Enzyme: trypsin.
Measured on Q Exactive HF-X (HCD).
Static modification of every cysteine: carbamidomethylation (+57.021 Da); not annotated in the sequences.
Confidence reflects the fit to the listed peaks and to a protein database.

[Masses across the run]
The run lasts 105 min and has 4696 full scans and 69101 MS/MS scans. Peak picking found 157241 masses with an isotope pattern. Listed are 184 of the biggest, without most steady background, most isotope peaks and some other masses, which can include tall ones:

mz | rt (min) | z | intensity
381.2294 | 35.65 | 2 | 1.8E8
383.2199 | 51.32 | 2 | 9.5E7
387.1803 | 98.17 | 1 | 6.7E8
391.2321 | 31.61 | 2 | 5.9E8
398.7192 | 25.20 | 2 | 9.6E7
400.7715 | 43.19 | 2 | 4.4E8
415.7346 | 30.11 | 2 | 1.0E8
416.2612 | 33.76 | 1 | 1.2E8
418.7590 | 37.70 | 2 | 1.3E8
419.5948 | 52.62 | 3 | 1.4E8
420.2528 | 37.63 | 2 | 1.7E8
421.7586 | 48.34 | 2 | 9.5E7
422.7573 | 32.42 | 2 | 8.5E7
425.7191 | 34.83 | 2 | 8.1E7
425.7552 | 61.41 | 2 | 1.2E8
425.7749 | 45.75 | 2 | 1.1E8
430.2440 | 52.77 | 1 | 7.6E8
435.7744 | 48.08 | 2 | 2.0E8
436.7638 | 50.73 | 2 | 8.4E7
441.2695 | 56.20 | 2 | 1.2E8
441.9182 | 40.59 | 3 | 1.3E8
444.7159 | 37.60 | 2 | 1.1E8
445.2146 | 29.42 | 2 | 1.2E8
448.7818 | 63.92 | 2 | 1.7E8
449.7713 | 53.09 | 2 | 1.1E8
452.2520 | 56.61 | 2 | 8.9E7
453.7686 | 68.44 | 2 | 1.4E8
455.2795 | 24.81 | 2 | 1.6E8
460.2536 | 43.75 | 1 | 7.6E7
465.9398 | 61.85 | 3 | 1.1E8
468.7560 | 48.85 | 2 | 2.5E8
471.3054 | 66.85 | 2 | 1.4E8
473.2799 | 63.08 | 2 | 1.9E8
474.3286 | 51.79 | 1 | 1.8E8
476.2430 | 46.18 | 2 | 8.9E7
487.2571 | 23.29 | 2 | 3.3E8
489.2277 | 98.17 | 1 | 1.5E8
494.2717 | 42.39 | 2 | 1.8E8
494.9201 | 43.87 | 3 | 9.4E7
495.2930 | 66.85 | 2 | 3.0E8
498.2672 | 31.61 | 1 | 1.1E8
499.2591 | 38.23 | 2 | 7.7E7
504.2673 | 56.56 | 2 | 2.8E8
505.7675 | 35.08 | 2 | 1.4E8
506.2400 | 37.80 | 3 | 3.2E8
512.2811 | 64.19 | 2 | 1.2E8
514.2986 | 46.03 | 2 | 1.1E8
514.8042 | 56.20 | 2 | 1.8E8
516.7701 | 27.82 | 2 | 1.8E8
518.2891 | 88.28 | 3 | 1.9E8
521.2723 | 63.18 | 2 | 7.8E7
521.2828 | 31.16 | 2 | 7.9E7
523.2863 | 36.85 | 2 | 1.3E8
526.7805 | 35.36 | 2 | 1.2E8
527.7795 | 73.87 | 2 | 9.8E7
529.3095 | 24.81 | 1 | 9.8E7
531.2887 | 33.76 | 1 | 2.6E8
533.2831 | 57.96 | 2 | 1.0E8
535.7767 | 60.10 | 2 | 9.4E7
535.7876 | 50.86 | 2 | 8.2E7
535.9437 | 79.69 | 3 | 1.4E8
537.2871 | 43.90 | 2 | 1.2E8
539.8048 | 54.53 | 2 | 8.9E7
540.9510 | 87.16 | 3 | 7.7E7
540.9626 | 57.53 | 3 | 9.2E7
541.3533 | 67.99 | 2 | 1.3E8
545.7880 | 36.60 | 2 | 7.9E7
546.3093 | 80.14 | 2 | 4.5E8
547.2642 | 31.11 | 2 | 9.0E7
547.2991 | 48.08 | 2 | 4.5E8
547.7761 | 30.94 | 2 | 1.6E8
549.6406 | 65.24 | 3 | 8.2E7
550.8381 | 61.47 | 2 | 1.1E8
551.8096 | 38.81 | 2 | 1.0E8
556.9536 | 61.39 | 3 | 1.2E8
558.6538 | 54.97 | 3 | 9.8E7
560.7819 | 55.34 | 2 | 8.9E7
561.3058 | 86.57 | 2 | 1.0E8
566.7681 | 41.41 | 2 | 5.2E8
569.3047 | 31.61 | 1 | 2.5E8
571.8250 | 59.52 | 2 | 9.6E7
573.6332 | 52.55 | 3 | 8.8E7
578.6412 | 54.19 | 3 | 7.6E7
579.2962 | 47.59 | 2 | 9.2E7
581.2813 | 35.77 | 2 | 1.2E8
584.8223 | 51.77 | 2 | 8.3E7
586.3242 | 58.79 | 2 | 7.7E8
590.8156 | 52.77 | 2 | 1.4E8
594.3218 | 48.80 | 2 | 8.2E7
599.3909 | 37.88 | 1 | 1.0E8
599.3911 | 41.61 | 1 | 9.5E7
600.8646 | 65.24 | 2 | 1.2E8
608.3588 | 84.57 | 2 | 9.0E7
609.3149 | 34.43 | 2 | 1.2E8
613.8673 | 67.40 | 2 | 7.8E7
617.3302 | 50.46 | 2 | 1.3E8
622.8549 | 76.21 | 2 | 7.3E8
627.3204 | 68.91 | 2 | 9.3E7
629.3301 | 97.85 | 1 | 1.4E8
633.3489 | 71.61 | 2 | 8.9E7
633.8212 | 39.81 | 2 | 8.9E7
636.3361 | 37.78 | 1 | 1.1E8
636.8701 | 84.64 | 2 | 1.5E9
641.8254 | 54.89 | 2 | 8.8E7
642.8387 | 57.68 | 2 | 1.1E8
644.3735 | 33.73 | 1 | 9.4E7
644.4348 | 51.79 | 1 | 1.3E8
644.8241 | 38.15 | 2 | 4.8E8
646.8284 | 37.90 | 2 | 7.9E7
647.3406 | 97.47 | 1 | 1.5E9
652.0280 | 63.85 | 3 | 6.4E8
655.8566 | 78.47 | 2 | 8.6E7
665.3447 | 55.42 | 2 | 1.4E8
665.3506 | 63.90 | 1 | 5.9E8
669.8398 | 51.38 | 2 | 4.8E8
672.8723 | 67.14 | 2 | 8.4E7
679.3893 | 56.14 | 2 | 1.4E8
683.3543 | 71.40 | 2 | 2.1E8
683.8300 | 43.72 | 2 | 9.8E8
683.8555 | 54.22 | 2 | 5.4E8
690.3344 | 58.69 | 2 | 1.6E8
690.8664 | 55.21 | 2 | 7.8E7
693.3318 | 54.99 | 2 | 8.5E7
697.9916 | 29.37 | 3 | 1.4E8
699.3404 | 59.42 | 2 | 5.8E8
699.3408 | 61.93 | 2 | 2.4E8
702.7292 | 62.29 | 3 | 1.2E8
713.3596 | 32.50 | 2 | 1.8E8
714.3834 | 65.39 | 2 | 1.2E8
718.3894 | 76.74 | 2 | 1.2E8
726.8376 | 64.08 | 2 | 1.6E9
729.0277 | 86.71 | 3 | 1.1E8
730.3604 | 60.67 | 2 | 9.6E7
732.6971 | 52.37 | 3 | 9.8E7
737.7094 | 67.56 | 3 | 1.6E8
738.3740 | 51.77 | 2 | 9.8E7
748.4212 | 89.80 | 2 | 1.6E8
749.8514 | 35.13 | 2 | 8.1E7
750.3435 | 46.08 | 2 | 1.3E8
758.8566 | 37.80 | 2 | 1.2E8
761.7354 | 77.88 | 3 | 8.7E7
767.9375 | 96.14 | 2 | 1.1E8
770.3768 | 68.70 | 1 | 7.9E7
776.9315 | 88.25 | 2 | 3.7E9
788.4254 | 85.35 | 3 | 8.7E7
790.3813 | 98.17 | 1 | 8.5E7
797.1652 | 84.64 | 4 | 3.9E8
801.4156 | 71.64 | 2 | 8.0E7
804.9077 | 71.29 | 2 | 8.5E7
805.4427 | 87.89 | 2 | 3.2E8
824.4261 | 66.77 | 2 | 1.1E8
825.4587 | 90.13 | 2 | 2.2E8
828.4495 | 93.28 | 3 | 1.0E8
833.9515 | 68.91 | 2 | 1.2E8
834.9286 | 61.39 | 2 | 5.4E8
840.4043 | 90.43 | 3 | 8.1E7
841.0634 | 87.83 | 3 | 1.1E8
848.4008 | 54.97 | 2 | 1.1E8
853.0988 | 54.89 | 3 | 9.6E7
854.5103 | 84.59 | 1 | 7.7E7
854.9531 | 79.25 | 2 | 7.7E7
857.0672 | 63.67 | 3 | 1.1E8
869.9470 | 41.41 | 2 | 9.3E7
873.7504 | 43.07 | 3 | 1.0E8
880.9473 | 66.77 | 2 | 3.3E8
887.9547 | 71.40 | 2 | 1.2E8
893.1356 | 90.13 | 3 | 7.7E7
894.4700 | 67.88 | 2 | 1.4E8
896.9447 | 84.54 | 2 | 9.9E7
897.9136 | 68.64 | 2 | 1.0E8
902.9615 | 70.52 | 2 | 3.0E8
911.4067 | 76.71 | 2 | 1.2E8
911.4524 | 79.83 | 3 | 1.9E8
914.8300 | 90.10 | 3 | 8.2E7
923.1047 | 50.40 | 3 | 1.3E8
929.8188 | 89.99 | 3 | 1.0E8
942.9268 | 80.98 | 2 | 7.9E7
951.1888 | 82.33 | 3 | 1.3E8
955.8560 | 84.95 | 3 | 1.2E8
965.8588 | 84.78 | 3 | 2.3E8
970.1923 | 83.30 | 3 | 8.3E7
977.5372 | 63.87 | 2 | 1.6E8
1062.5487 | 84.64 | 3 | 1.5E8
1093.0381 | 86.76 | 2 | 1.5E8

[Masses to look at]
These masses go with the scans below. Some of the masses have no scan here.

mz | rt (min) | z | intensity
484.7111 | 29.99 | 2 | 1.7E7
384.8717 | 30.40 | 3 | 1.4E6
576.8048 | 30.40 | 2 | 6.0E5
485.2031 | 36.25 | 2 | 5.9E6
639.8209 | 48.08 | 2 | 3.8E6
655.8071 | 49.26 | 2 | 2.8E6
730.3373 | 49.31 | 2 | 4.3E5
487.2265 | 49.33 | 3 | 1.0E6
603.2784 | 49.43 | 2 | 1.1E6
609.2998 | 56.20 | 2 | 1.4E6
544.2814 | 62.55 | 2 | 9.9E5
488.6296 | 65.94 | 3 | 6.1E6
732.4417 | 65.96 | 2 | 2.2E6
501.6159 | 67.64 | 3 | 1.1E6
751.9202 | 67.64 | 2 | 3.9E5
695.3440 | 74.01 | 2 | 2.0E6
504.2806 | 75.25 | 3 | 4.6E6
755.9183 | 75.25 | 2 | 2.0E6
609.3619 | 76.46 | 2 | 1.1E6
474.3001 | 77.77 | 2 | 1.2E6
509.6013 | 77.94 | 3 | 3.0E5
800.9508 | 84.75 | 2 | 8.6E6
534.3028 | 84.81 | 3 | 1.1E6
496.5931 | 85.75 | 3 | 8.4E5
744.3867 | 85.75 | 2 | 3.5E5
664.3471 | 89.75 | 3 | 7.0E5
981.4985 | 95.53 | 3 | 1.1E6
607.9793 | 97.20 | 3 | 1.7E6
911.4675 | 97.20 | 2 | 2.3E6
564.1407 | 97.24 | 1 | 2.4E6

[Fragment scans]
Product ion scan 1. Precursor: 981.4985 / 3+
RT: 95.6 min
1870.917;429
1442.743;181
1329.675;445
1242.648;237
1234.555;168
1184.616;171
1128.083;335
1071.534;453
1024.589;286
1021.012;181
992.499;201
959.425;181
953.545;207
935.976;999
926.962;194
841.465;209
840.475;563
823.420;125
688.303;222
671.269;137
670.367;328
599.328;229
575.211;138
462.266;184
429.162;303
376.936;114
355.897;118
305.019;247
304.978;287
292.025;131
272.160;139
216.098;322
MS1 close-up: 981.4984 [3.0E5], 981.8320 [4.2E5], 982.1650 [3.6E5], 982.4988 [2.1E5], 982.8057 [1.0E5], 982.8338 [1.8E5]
Best match: SQMNNLLTGLPESDISSMALGLAHSLSR
Estimated confidence: almost certain
Alternatives: nothing close
Interpreted peaks:
935.976  y18^2+
840.475  y8
1071.534  y21^2+
1329.675  y13
1870.917  y18
1128.083  y22^2+
670.367  y6
216.098  b2
1024.589  y10
1242.648  y12
599.328  y5
688.303  b6
953.545  y9
992.499  y19^2+
926.962  y18-H2O^2+
462.266  y4
1442.743  y14
1021.012  y20^2+
1184.616  y23^2+
272.160  int(LTG)
575.211  b5
671.269  b6-NH3
823.420  y8-NH3

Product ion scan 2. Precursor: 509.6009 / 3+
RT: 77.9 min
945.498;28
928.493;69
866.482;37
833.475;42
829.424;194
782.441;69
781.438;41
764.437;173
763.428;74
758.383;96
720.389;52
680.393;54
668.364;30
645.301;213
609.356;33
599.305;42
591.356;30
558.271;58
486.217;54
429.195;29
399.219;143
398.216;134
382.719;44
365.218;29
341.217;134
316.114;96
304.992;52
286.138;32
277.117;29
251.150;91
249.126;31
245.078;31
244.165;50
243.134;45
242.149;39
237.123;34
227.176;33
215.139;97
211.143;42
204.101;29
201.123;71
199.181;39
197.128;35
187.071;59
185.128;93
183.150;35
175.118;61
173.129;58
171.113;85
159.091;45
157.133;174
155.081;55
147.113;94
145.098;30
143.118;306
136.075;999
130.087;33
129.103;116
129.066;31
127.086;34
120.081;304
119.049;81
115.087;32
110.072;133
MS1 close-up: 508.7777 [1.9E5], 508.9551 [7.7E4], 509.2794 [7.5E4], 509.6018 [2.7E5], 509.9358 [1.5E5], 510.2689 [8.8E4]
Best match: GIADEIVALSCGPPK
Estimated confidence: almost certain
Alternatives: nothing close
Interpreted peaks:
143.118  a2
645.301  y6
829.424  y8
341.217  y3
129.103  y1-H2O
316.114  int(ADE)
758.383  y7
147.113  y1
171.113  b2
928.493  y9
558.271  y5
486.217  b5
244.165  y2
599.305  b6
242.149  b3
130.087  y1-NH3
429.195  int(IADE)

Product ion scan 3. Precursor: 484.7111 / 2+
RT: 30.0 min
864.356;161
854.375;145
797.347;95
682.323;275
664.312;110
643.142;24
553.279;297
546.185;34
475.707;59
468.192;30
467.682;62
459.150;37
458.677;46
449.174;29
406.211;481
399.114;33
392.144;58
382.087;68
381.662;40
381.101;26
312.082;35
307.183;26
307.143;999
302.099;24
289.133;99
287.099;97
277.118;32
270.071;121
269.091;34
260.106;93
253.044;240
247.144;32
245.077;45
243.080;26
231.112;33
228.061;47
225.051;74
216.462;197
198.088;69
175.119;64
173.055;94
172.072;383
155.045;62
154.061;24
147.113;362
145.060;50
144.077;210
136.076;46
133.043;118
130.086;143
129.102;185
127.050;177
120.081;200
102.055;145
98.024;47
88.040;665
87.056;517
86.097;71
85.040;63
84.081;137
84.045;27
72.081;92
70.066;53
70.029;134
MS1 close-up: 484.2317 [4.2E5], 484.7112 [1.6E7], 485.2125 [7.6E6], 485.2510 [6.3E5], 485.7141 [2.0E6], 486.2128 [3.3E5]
Best match: NGDEFVCK
Estimated confidence: almost certain
Alternatives: nothing close
Interpreted peaks:
307.143  y2
88.040  D immonium
87.056  a1
406.211  y3
172.072  b2
147.113  y1
553.279  y4
682.323  y5
144.077  a2
120.081  F immonium
129.102  y1-H2O
102.055  E immonium
854.375  y7
130.086  y1-NH3
84.081  K-NH3 immonium
270.071  b3-NH3
133.043  C(cam) immonium
664.312  y5-H2O
289.133  y2-H2O
287.099  b3
797.347  y6
173.055  int(GD)
260.106  int(VC)
72.081  V immonium
155.045  b2-NH3
475.707  precursor-H2O^2+
392.144  int(DEF)
145.060  int(GD-CO)
245.077  int(DE)
546.185  b5-NH3
269.091  b3-H2O
399.114  b4-NH3
277.118  int(EF)
247.144  int(FV)
84.045  E-H2O immonium
154.061  b2-H2O
302.099  int(GDE)

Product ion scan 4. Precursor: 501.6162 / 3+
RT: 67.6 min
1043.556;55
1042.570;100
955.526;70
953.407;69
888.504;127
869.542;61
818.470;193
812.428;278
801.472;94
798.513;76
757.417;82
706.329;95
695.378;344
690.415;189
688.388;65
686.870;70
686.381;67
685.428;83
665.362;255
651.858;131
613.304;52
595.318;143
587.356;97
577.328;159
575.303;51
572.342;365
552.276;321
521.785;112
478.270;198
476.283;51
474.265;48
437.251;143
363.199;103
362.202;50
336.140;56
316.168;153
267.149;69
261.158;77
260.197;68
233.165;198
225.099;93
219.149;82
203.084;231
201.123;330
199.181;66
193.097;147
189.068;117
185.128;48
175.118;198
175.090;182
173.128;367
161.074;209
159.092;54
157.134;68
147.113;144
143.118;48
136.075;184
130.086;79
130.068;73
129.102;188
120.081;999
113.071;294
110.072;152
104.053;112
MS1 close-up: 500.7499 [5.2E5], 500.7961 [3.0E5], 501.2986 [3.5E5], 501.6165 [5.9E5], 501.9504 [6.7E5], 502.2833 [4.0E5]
Best match: ISLFSHQLTITSR
Estimated confidence: almost certain
Alternatives: nothing close
Interpreted peaks:
120.081  F immonium
173.128  a2
695.378  y12^2+
201.123  b2
175.118  y1
233.165  int(LF-CO)
478.270  y8^2+
818.470  y7
690.415  y6
577.328  y5
110.072  H immonium
595.318  y10^2+
651.858  y11^2+
521.785  y9^2+
363.199  y3
1042.570  y9
225.099  int(SH)
261.158  int(LF)
955.526  y8
686.870  y12-NH3^2+
686.381  y12-H2O^2+
476.283  y4

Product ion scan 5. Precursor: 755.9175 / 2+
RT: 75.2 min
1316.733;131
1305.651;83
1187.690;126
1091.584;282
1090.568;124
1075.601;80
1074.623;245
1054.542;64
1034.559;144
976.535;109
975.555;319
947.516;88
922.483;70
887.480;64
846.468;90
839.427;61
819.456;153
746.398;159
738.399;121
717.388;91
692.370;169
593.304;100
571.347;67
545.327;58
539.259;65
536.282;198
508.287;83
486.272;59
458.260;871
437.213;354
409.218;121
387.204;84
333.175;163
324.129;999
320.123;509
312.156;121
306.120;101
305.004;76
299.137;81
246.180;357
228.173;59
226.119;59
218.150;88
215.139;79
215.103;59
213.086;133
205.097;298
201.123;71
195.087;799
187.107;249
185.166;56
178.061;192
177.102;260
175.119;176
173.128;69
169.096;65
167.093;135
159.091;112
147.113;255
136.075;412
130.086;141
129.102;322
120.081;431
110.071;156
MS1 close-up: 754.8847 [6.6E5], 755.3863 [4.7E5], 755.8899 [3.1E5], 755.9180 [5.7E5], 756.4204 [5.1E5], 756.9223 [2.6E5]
Best match: GHEIVGVFTIPDVK
Estimated confidence: almost certain
Alternatives: nothing close
Interpreted peaks:
324.129  b3
458.260  y4
195.087  b2
120.081  F immonium
246.180  y2
437.213  b4
129.102  y1-H2O
975.555  y9
147.113  y1
187.107  int(DV-CO)
1074.623  y10
536.282  b5
692.370  b7
110.071  H immonium
819.456  y7
130.086  y1-NH3
167.093  a2
213.086  int(PD)
1316.733  y12
1187.690  y11
409.218  a4
312.156  int(PDV)
306.120  b3-H2O
593.304  b6
508.287  a5
215.139  int(TI)
922.483  b9-H2O
571.347  y5
215.103  int(DV)

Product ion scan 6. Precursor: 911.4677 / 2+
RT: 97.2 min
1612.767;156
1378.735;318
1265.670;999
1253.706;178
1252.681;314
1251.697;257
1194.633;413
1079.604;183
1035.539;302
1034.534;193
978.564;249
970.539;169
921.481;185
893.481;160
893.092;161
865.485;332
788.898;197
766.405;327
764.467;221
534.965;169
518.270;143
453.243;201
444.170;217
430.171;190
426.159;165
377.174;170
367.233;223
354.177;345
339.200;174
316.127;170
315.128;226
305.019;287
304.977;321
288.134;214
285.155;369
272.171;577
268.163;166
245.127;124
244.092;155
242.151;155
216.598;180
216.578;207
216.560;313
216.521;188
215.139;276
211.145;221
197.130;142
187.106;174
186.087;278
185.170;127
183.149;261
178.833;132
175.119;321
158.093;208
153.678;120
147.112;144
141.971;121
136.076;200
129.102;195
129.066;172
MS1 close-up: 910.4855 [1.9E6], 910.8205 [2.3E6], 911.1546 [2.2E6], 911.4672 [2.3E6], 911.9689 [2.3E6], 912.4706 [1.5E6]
Best match: AGADEIADTIVYLLSDR
Estimated confidence: almost certain
Alternatives: nothing close
Interpreted peaks:
1265.670  y11
1194.633  y10
865.485  y7
766.405  y6
175.119  y1
1378.735  y12
978.564  y8
315.128  b4
444.170  b5
158.093  y1-NH3
136.076  Y immonium
1079.604  y9
129.066  b2
377.174  y3
426.159  b5-H2O
244.092  int(GAD)

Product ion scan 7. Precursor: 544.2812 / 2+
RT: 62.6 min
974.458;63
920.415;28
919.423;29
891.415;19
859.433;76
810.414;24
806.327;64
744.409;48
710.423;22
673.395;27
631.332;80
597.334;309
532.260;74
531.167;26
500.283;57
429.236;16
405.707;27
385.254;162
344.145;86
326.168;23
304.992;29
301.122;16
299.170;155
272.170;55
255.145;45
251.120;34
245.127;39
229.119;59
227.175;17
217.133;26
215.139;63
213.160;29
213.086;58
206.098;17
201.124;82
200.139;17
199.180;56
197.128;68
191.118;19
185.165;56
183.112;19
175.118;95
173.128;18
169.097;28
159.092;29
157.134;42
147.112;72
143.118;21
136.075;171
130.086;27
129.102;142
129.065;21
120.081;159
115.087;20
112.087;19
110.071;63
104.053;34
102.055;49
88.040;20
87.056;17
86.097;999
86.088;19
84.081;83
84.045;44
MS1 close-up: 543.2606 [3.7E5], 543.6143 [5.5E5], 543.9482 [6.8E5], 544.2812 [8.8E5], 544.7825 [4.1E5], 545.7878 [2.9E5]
Best match: IDDLVNWGR
Estimated confidence: almost certain
Alternatives: nothing close
Interpreted peaks:
86.097  L/I immonium
175.118  y1
344.145  b3
201.124  a2
631.332  y5
859.433  y7
532.260  y4
974.458  y8
229.119  b2
744.409  y6
159.092  W immonium
88.040  D immonium
112.087  R-NH3 immonium
87.056  N immonium

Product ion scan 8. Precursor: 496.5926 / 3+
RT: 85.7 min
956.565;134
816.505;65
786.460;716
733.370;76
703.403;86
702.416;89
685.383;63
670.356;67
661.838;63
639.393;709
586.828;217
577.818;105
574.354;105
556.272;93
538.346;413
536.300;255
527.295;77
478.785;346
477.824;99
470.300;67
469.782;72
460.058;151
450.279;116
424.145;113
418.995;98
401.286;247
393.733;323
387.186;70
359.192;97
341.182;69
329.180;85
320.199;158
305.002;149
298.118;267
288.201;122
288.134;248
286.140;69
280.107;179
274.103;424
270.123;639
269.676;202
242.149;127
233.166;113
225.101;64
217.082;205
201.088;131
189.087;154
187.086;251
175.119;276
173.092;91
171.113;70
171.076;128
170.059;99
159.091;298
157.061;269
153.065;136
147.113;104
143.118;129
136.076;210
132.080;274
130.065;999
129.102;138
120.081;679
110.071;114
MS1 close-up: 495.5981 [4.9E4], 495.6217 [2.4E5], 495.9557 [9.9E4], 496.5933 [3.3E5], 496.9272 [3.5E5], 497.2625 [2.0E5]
Best match: EWTDGLFTHLLR
Estimated confidence: almost certain
Alternatives: nothing close
Interpreted peaks:
786.460  y6
639.393  y5
120.081  F immonium
274.103  int(TDG)
538.346  y4
478.785  y8^2+
393.733  y6^2+
159.091  W immonium
175.119  y1
298.118  b2-H2O
536.300  y9^2+
288.134  a2
401.286  y3
586.828  y10^2+
217.082  int(TD)
269.676  y4^2+
320.199  y5^2+
189.087  int(TD-CO)
956.565  y8
143.118  int(GL-CO)
288.201  y2
450.279  y7^2+
110.071  H immonium
577.818  y10-H2O^2+
527.295  y9-H2O^2+
469.782  y8-H2O^2+
171.113  int(GL)
387.186  int(TDGL)
286.140  int(DGL)

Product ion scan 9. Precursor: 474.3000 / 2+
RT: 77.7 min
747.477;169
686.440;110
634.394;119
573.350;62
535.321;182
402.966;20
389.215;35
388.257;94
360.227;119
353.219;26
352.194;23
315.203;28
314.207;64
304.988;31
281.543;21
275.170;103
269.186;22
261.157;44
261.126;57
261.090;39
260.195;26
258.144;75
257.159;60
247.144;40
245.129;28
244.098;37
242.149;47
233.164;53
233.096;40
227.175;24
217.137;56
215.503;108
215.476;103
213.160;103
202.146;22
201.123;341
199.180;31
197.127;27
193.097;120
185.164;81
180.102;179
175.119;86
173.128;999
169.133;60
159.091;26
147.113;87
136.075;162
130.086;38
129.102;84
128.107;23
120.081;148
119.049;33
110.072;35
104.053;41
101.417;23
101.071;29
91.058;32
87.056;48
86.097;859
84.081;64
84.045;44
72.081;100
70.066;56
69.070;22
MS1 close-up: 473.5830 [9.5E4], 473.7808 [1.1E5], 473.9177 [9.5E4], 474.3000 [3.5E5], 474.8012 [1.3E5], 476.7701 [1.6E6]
Best match: SLLVFLQK
Estimated confidence: highly likely
Alternatives: nothing close
Interpreted peaks:
173.128  a2
86.097  L/I immonium
201.123  b2
535.321  y4
747.477  y6
120.081  F immonium
360.227  int(LVF)
634.394  y5
213.160  int(LV)
275.170  y2
72.081  V immonium
388.257  y3
147.113  y1
129.102  y1-H2O
185.164  int(LV-CO)
258.144  y2-NH3
314.207  b3
84.081  K-NH3 immonium
257.159  y2-H2O
233.164  int(FL-CO)
242.149  int(LQ)
261.157  int(FL)
84.045  Q-NH3 immonium
247.144  int(VF)
130.086  y1-NH3
389.215  int(FLQ)
199.180  int(LL-CO)
101.071  Q immonium
227.175  int(LL)

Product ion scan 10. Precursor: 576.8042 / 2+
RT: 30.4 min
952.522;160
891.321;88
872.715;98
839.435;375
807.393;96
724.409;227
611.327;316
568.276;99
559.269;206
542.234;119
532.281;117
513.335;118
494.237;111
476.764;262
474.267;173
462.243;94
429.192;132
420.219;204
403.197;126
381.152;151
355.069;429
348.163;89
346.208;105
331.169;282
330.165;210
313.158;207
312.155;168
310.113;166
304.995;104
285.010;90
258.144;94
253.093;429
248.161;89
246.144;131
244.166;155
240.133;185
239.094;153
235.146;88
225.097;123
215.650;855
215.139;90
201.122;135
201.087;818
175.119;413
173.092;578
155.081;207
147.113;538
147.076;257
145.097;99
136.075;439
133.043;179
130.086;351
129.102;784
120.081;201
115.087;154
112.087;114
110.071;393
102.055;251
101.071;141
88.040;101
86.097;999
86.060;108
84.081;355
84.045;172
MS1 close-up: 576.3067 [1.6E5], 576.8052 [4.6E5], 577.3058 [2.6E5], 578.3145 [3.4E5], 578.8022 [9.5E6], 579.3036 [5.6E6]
Best match: AEIDIHQAQK
Estimated confidence: almost certain
Alternatives: nothing close
Interpreted peaks:
86.097  L/I immonium
201.087  b2
129.102  y1-H2O
173.092  a2
147.113  y1
110.071  H immonium
839.435  y7
84.081  K-NH3 immonium
130.086  y1-NH3
611.327  y5
331.169  b6-H2O^2+
476.764  y8^2+
102.055  E immonium
724.409  y6
420.219  y7^2+
474.267  y4
84.045  E-H2O immonium
952.522  y8
101.071  Q immonium
532.281  y9-H2O^2+
494.237  int(DIHQ)
346.208  y3
88.040  D immonium
807.393  b7
258.144  y2-NH3

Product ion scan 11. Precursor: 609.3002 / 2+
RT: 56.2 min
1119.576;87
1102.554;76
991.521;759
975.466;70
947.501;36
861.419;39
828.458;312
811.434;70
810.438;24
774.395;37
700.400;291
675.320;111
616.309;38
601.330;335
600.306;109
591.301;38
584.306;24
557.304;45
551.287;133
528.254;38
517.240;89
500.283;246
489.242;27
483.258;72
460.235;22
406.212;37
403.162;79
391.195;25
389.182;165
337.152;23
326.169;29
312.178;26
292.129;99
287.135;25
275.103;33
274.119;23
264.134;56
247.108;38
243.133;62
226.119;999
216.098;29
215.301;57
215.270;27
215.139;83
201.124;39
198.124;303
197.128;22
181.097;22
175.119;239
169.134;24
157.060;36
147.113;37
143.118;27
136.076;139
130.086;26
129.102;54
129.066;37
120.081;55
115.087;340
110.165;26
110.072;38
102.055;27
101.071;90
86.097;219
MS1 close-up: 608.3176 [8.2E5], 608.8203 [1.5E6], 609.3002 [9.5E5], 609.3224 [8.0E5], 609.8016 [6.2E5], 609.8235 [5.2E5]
Best match: LENSVFSEHR
Estimated confidence: highly likely
Alternatives: nothing close
Interpreted peaks:
175.119  y1
86.097  L/I immonium
675.320  y5
215.139  a2
975.466  y8
243.133  b2
120.081  F immonium
861.419  y7
110.072  H immonium
528.254  y4
774.395  y6
102.055  E immonium
312.178  y2

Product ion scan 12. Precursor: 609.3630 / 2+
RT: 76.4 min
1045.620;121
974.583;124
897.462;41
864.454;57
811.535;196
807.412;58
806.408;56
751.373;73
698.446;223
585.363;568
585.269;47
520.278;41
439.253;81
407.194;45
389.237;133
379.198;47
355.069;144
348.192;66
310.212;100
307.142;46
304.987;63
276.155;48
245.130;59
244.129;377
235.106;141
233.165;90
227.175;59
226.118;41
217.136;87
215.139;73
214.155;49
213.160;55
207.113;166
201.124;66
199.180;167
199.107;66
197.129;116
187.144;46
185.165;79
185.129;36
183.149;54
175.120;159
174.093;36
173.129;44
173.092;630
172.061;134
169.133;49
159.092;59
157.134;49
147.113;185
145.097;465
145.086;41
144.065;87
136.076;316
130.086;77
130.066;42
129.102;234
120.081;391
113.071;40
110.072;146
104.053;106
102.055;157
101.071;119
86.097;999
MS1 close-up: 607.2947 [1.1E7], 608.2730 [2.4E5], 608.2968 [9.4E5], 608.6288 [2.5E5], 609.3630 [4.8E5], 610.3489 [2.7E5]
Best match: TAAYLIPVLEK
Estimated confidence: almost certain
Alternatives: nothing close
Interpreted peaks:
86.097  L/I immonium
173.092  b2
585.363  y5
145.097  a2
244.129  b3
136.076  Y immonium
129.102  y1-H2O
698.446  y6
811.535  y7
147.113  y1
199.180  int(LI-CO)
207.113  int(AY-CO)
102.055  E immonium
235.106  int(AY)
389.237  y3
974.583  y8
1045.620  y9
197.129  int(PV)
310.212  int(IPV)
439.253  int(PVLE)
185.165  int(VL-CO)
130.086  y1-NH3
348.192  int(AYL)
227.175  int(LI)
213.160  int(VL)
169.133  int(PV-CO)
276.155  y2
379.198  a4
407.194  b4
520.278  b5
226.118  b3-H2O

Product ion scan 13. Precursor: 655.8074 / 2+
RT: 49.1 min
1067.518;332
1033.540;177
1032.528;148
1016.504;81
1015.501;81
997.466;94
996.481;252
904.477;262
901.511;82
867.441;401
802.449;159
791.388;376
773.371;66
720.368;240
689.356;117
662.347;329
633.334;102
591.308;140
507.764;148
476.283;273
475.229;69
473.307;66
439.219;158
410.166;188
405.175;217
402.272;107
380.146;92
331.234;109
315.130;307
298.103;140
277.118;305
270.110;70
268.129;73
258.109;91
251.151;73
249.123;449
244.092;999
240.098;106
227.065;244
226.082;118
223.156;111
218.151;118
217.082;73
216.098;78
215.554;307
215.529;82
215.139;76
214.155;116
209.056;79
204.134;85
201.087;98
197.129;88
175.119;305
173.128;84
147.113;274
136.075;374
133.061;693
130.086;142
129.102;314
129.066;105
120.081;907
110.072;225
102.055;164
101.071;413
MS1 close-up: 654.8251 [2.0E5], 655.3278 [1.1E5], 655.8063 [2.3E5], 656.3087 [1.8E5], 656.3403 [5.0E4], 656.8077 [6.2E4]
Best match: DQAEFSCAALAK
Estimated confidence: almost certain
Alternatives: nothing close
Interpreted peaks:
244.092  b2
120.081  F immonium
101.071  Q immonium
867.441  y8
1067.518  y10
129.102  y1-H2O
315.130  b3
147.113  y1
996.481  y9
227.065  b2-NH3
720.368  y7
102.055  E immonium
130.086  y1-NH3
298.103  b3-NH3
226.082  b2-H2O
218.151  y2
331.234  y3
402.272  y4
633.334  y6
216.098  a2
473.307  y5

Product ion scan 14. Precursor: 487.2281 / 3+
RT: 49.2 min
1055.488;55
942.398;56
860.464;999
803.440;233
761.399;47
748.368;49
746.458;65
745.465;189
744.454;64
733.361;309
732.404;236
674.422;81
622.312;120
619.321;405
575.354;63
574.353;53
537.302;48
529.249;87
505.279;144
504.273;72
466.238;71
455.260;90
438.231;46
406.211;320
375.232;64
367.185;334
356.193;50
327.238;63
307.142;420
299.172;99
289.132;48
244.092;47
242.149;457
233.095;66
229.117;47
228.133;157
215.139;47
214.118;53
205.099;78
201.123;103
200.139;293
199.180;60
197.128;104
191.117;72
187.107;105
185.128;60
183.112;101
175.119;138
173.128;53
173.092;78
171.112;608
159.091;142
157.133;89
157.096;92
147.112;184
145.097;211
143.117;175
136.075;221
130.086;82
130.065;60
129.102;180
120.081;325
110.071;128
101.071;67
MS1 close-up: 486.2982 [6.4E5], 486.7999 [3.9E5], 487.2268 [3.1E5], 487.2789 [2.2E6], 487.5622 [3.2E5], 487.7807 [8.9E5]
Best match: SFM[Oxidation]NTMLNSRDK
Estimated confidence: more likely than not
Alternatives: nothing close
Interpreted peaks:
619.321  y5
120.081  F immonium
732.404  y6
147.112  y1
129.102  y1-H2O
505.279  y4
130.086  y1-NH3

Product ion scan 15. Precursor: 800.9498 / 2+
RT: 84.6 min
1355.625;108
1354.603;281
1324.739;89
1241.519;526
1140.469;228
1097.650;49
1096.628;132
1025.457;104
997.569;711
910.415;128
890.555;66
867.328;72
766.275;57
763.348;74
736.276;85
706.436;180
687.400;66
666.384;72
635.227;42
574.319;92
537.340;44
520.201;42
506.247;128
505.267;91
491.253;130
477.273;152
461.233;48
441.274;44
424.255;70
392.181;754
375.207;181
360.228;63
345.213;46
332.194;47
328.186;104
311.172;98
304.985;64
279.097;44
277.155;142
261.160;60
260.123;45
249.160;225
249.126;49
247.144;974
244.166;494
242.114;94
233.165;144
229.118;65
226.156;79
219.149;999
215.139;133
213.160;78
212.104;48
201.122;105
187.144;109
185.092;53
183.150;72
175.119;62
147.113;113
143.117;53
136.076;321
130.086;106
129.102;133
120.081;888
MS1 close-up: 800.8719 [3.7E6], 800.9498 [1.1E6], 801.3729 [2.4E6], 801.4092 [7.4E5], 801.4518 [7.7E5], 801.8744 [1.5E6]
Best match: LYDIVPNVLLEQGK
Estimated confidence: almost certain
Alternatives: nothing close
Interpreted peaks:
392.181  b3
997.569  y9
136.076  Y immonium
249.160  a2
477.273  a4
277.155  b2
129.102  y1-H2O
1096.628  y10
491.253  int(YDIV)
147.113  y1
130.086  y1-NH3
328.186  int(DIV)
311.172  int(VPN)
574.319  y5
505.267  b4
1324.739  y12
666.384  int(PNVLLE)
424.255  int(IVPN)
687.400  y6
461.233  y4
332.194  y3
537.340  int(PNVLL)
Probable second peptide in the scan: VFITDDFQEMMPK (2+), giving y2 244.166, b2 247.144, b3 360.228, y3 375.207, y4 506.247, y6 763.348, y7 910.415, y9 1140.469, y10 1241.519, y11 1354.603

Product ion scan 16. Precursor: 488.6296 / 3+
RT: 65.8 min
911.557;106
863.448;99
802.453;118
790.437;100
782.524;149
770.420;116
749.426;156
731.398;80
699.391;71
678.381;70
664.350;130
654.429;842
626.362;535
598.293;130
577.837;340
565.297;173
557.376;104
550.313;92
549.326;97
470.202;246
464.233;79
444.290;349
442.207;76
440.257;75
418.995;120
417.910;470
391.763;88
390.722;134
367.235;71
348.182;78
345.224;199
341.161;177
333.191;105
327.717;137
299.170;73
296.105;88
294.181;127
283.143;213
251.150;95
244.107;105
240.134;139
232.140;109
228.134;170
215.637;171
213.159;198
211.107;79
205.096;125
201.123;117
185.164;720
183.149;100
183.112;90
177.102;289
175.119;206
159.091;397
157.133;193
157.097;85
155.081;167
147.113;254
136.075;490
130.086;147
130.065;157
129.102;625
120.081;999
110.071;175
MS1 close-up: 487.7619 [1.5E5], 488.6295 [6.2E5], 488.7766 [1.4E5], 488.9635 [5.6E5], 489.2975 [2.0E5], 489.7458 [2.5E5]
Best match: LVPGWEKPIVIGR
Estimated confidence: almost certain
Alternatives: nothing close
Interpreted peaks:
654.429  y6
185.164  a2
626.362  y11^2+
417.910  y11^3+
159.091  W immonium
444.290  y4
577.837  y10^2+
470.202  int(PGWE)
175.119  y1
345.224  y3
213.159  b2
341.161  int(PGW)
782.524  y7
327.717  y6^2+
664.350  b6-H2O
598.293  int(PGWEK)
232.140  y2
911.557  y8
557.376  y5
549.326  y9^2+
391.763  y7^2+
367.235  b4

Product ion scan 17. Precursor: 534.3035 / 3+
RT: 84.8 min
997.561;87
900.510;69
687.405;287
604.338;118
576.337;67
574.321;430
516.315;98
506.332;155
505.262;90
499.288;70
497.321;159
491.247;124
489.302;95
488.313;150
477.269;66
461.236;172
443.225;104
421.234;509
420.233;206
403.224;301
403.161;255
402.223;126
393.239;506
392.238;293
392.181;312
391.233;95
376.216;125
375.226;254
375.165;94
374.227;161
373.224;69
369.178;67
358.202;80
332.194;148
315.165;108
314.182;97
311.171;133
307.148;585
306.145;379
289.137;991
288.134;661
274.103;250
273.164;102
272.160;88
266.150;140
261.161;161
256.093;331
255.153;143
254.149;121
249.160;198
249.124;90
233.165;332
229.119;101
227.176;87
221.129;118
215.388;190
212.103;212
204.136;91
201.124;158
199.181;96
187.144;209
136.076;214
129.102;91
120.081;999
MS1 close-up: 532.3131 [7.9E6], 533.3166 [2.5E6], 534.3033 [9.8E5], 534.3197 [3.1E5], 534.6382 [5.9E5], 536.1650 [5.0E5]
Same neutral mass as scan 15, in a different charge state and at about the same time. Recurring here: that scan's b3, b4, y3, y4, y5, y6 and y9.
Best match: LYDIVPNVLLEQGK
Estimated confidence: almost certain
Alternatives: nothing close
Interpreted peaks:
574.321  y5
392.181  b3
687.405  y6
136.076  Y immonium
249.160  a2
461.236  y4
332.194  y3
604.338  b5
315.165  y3-NH3
443.225  y4-H2O
314.182  y3-H2O
129.102  y1-H2O
204.136  y2
505.262  b4
997.561  y9
499.288  y9^2+
900.510  y8
576.337  a5
477.269  a4

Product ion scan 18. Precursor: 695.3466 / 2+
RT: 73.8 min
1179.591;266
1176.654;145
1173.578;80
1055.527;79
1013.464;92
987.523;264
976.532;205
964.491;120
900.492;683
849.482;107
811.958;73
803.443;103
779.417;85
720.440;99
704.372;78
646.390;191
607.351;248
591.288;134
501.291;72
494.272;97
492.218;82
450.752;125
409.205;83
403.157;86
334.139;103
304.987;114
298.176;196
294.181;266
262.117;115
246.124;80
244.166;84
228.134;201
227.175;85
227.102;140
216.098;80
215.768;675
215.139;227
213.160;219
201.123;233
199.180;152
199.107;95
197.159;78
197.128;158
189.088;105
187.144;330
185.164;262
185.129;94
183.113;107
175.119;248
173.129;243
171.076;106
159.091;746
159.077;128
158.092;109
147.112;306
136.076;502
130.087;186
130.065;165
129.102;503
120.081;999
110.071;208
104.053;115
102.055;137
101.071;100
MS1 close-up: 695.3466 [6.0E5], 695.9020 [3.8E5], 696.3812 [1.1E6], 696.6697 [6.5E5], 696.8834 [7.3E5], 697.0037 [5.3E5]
Best match: TDWSPVIVEMGR
Estimated confidence: almost certain
Alternatives: nothing close
Interpreted peaks:
159.091  W immonium
900.492  y8
987.523  y9
175.119  y1
102.055  E immonium
591.288  y5
450.752  y8^2+
104.053  M immonium
158.092  y1-NH3
189.088  a2
803.443  y7
494.272  y9^2+
403.157  b3
492.218  y4
1173.578  y10
704.372  y6

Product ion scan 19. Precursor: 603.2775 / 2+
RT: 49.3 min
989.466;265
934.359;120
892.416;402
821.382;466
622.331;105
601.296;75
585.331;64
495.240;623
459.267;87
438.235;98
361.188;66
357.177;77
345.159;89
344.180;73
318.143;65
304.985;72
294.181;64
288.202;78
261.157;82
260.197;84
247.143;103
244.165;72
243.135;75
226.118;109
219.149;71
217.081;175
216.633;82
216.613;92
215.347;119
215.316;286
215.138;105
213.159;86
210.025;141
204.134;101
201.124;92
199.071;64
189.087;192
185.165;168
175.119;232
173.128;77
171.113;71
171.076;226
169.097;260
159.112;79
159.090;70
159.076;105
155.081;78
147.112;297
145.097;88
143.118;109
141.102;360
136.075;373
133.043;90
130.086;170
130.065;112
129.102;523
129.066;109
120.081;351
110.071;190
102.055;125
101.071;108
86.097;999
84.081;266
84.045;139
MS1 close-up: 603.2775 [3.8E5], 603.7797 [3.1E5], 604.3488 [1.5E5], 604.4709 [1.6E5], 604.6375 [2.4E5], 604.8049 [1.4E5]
Best match: TDPAGYYSGFK
Estimated confidence: almost certain
Alternatives: nothing close
Interpreted peaks:
495.240  y9^2+
129.102  y1-H2O
821.382  y7
892.416  y8
136.075  Y immonium
120.081  F immonium
147.112  y1
84.081  K-NH3 immonium
989.466  y9
189.087  a2
217.081  b2
130.086  y1-NH3
226.118  int(PAG)
438.235  y4
601.296  y5
199.071  b2-H2O
294.181  y2

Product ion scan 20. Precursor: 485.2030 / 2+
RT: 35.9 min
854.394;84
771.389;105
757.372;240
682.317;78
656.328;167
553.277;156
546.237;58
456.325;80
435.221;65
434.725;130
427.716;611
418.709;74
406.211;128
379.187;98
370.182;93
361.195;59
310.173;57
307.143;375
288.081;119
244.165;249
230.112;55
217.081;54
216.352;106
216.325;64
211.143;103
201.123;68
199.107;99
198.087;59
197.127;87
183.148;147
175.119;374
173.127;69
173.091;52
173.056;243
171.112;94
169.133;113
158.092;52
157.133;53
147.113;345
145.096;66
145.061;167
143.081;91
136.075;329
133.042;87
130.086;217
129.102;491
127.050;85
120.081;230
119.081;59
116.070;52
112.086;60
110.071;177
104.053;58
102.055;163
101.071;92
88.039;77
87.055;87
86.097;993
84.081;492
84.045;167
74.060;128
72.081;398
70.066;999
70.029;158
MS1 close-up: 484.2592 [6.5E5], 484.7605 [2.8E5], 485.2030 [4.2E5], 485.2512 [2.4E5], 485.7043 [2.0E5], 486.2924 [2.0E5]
Compared with scan 3, this peptide measures about 0.98 Da heavier. The peaks in common include scan 3's y1, y2, y3, y4 and y5. Shifted by that mass: scan 3's b2 to 173.056, b3 to 288.081.
Best match: N[Deamidated]GDEFVCK
Estimated confidence: almost certain
Alternatives: nothing close
Interpreted peaks:
84.081  K-NH3 immonium
129.102  y1-H2O
72.081  V immonium
307.143  y2
147.113  y1
173.056  b2
120.081  F immonium
130.086  y1-NH3
145.061  a2
84.045  E-H2O immonium
102.055  E immonium
553.277  y4
406.211  y3
288.081  b3
133.042  C(cam) immonium
682.317  y5
88.039  a1

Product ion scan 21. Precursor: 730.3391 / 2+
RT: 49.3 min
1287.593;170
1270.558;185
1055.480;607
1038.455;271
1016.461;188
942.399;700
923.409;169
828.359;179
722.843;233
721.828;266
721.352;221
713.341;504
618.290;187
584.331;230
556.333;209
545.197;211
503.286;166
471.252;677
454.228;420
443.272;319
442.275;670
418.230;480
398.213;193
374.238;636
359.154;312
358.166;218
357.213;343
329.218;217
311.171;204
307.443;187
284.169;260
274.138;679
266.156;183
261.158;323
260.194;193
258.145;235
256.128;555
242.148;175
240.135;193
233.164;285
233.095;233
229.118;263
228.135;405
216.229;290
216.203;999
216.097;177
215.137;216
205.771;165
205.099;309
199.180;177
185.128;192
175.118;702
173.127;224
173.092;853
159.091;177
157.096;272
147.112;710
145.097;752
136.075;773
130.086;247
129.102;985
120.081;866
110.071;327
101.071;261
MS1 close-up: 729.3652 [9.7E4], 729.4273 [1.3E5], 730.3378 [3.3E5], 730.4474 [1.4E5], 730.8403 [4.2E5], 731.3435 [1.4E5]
Best match: TATMLNDWENHK
Estimated confidence: almost certain
Alternatives: nothing close
Interpreted peaks:
129.102  y1-H2O
173.092  b2
145.097  a2
147.112  y1
942.399  y7
274.138  b3
1055.480  y8
256.128  b3-H2O
713.341  y5
110.071  H immonium
1038.455  y8-NH3
721.828  precursor-NH3^2+
284.169  y2
130.086  y1-NH3
545.197  int(NDWE)
398.213  y3
1270.558  y10-NH3
828.359  y6
159.091  W immonium
1287.593  y10

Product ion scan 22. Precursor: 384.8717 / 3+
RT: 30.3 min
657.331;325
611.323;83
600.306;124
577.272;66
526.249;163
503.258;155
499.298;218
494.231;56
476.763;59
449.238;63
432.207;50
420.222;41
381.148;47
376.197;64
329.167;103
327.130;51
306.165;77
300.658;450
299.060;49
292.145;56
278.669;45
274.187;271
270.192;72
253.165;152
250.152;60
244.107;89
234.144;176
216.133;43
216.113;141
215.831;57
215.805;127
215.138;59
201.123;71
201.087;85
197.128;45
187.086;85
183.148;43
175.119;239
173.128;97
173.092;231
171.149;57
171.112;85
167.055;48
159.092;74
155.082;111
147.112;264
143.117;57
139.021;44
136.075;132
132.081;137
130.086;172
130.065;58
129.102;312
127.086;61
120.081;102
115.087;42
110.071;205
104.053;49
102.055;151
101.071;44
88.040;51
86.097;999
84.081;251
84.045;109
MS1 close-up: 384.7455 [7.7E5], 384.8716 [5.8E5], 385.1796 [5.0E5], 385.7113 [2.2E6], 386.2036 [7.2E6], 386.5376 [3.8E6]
Same neutral mass as scan 10, in a different charge state and at about the same time. The peaks in common include that scan's b2, y1, y5, y7^2+ and y8^2+.
Best match: AEIDIHQAQK
Estimated confidence: highly likely
Alternatives: nothing close
Interpreted peaks:
86.097  L/I immonium
129.102  y1-H2O
147.112  y1
84.081  K-NH3 immonium
173.092  a2
110.071  H immonium
130.086  y1-NH3
102.055  E immonium
84.045  E-H2O immonium
201.087  b2
611.323  y5
306.165  y5^2+
476.763  y8^2+
494.231  int(DIHQ)
88.040  D immonium
101.071  Q immonium
420.222  y7^2+

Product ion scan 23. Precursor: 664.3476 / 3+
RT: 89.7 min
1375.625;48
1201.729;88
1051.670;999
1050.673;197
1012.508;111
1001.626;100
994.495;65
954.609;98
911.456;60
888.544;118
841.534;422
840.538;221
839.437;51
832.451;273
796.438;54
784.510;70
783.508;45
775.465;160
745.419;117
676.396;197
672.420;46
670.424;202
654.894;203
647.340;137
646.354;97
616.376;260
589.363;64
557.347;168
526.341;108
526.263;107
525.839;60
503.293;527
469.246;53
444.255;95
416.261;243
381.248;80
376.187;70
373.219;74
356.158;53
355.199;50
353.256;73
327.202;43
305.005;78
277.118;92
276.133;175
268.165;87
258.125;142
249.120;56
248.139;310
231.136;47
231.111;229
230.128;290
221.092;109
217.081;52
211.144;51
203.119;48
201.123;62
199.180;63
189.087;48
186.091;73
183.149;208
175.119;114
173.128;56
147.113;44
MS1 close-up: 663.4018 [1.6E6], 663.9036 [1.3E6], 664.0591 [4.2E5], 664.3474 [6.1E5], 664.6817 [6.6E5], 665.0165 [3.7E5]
Best match: none found

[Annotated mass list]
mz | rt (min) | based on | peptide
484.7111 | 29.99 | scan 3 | NGDEFVCK
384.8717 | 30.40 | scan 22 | AEIDIHQAQK
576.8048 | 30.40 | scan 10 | AEIDIHQAQK
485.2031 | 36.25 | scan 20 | N[Deamidated]GDEFVCK
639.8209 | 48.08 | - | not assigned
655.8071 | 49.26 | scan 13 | DQAEFSCAALAK
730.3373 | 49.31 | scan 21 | TATMLNDWENHK
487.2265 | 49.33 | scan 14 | SFM[Oxidation]NTMLNSRDK (uncertain)
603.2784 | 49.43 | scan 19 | TDPAGYYSGFK
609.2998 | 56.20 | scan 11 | LENSVFSEHR
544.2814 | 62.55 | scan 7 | IDDLVNWGR
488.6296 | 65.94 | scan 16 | LVPGWEKPIVIGR
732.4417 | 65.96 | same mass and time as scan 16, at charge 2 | LVPGWEKPIVIGR
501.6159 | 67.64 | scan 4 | ISLFSHQLTITSR
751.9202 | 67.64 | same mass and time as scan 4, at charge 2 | ISLFSHQLTITSR
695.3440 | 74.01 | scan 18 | TDWSPVIVEMGR
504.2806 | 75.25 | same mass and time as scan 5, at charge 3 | GHEIVGVFTIPDVK
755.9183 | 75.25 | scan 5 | GHEIVGVFTIPDVK
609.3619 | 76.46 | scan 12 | TAAYLIPVLEK
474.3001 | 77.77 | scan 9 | SLLVFLQK
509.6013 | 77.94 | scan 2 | GIADEIVALSCGPPK
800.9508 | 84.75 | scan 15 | LYDIVPNVLLEQGK
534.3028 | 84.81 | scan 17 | LYDIVPNVLLEQGK
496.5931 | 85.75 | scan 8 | EWTDGLFTHLLR
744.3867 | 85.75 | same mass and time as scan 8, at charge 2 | EWTDGLFTHLLR
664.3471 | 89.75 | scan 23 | not assigned
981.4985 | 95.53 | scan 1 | SQMNNLLTGLPESDISSMALGLAHSLSR
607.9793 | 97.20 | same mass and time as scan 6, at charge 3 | AGADEIADTIVYLLSDR
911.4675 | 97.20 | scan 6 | AGADEIADTIVYLLSDR
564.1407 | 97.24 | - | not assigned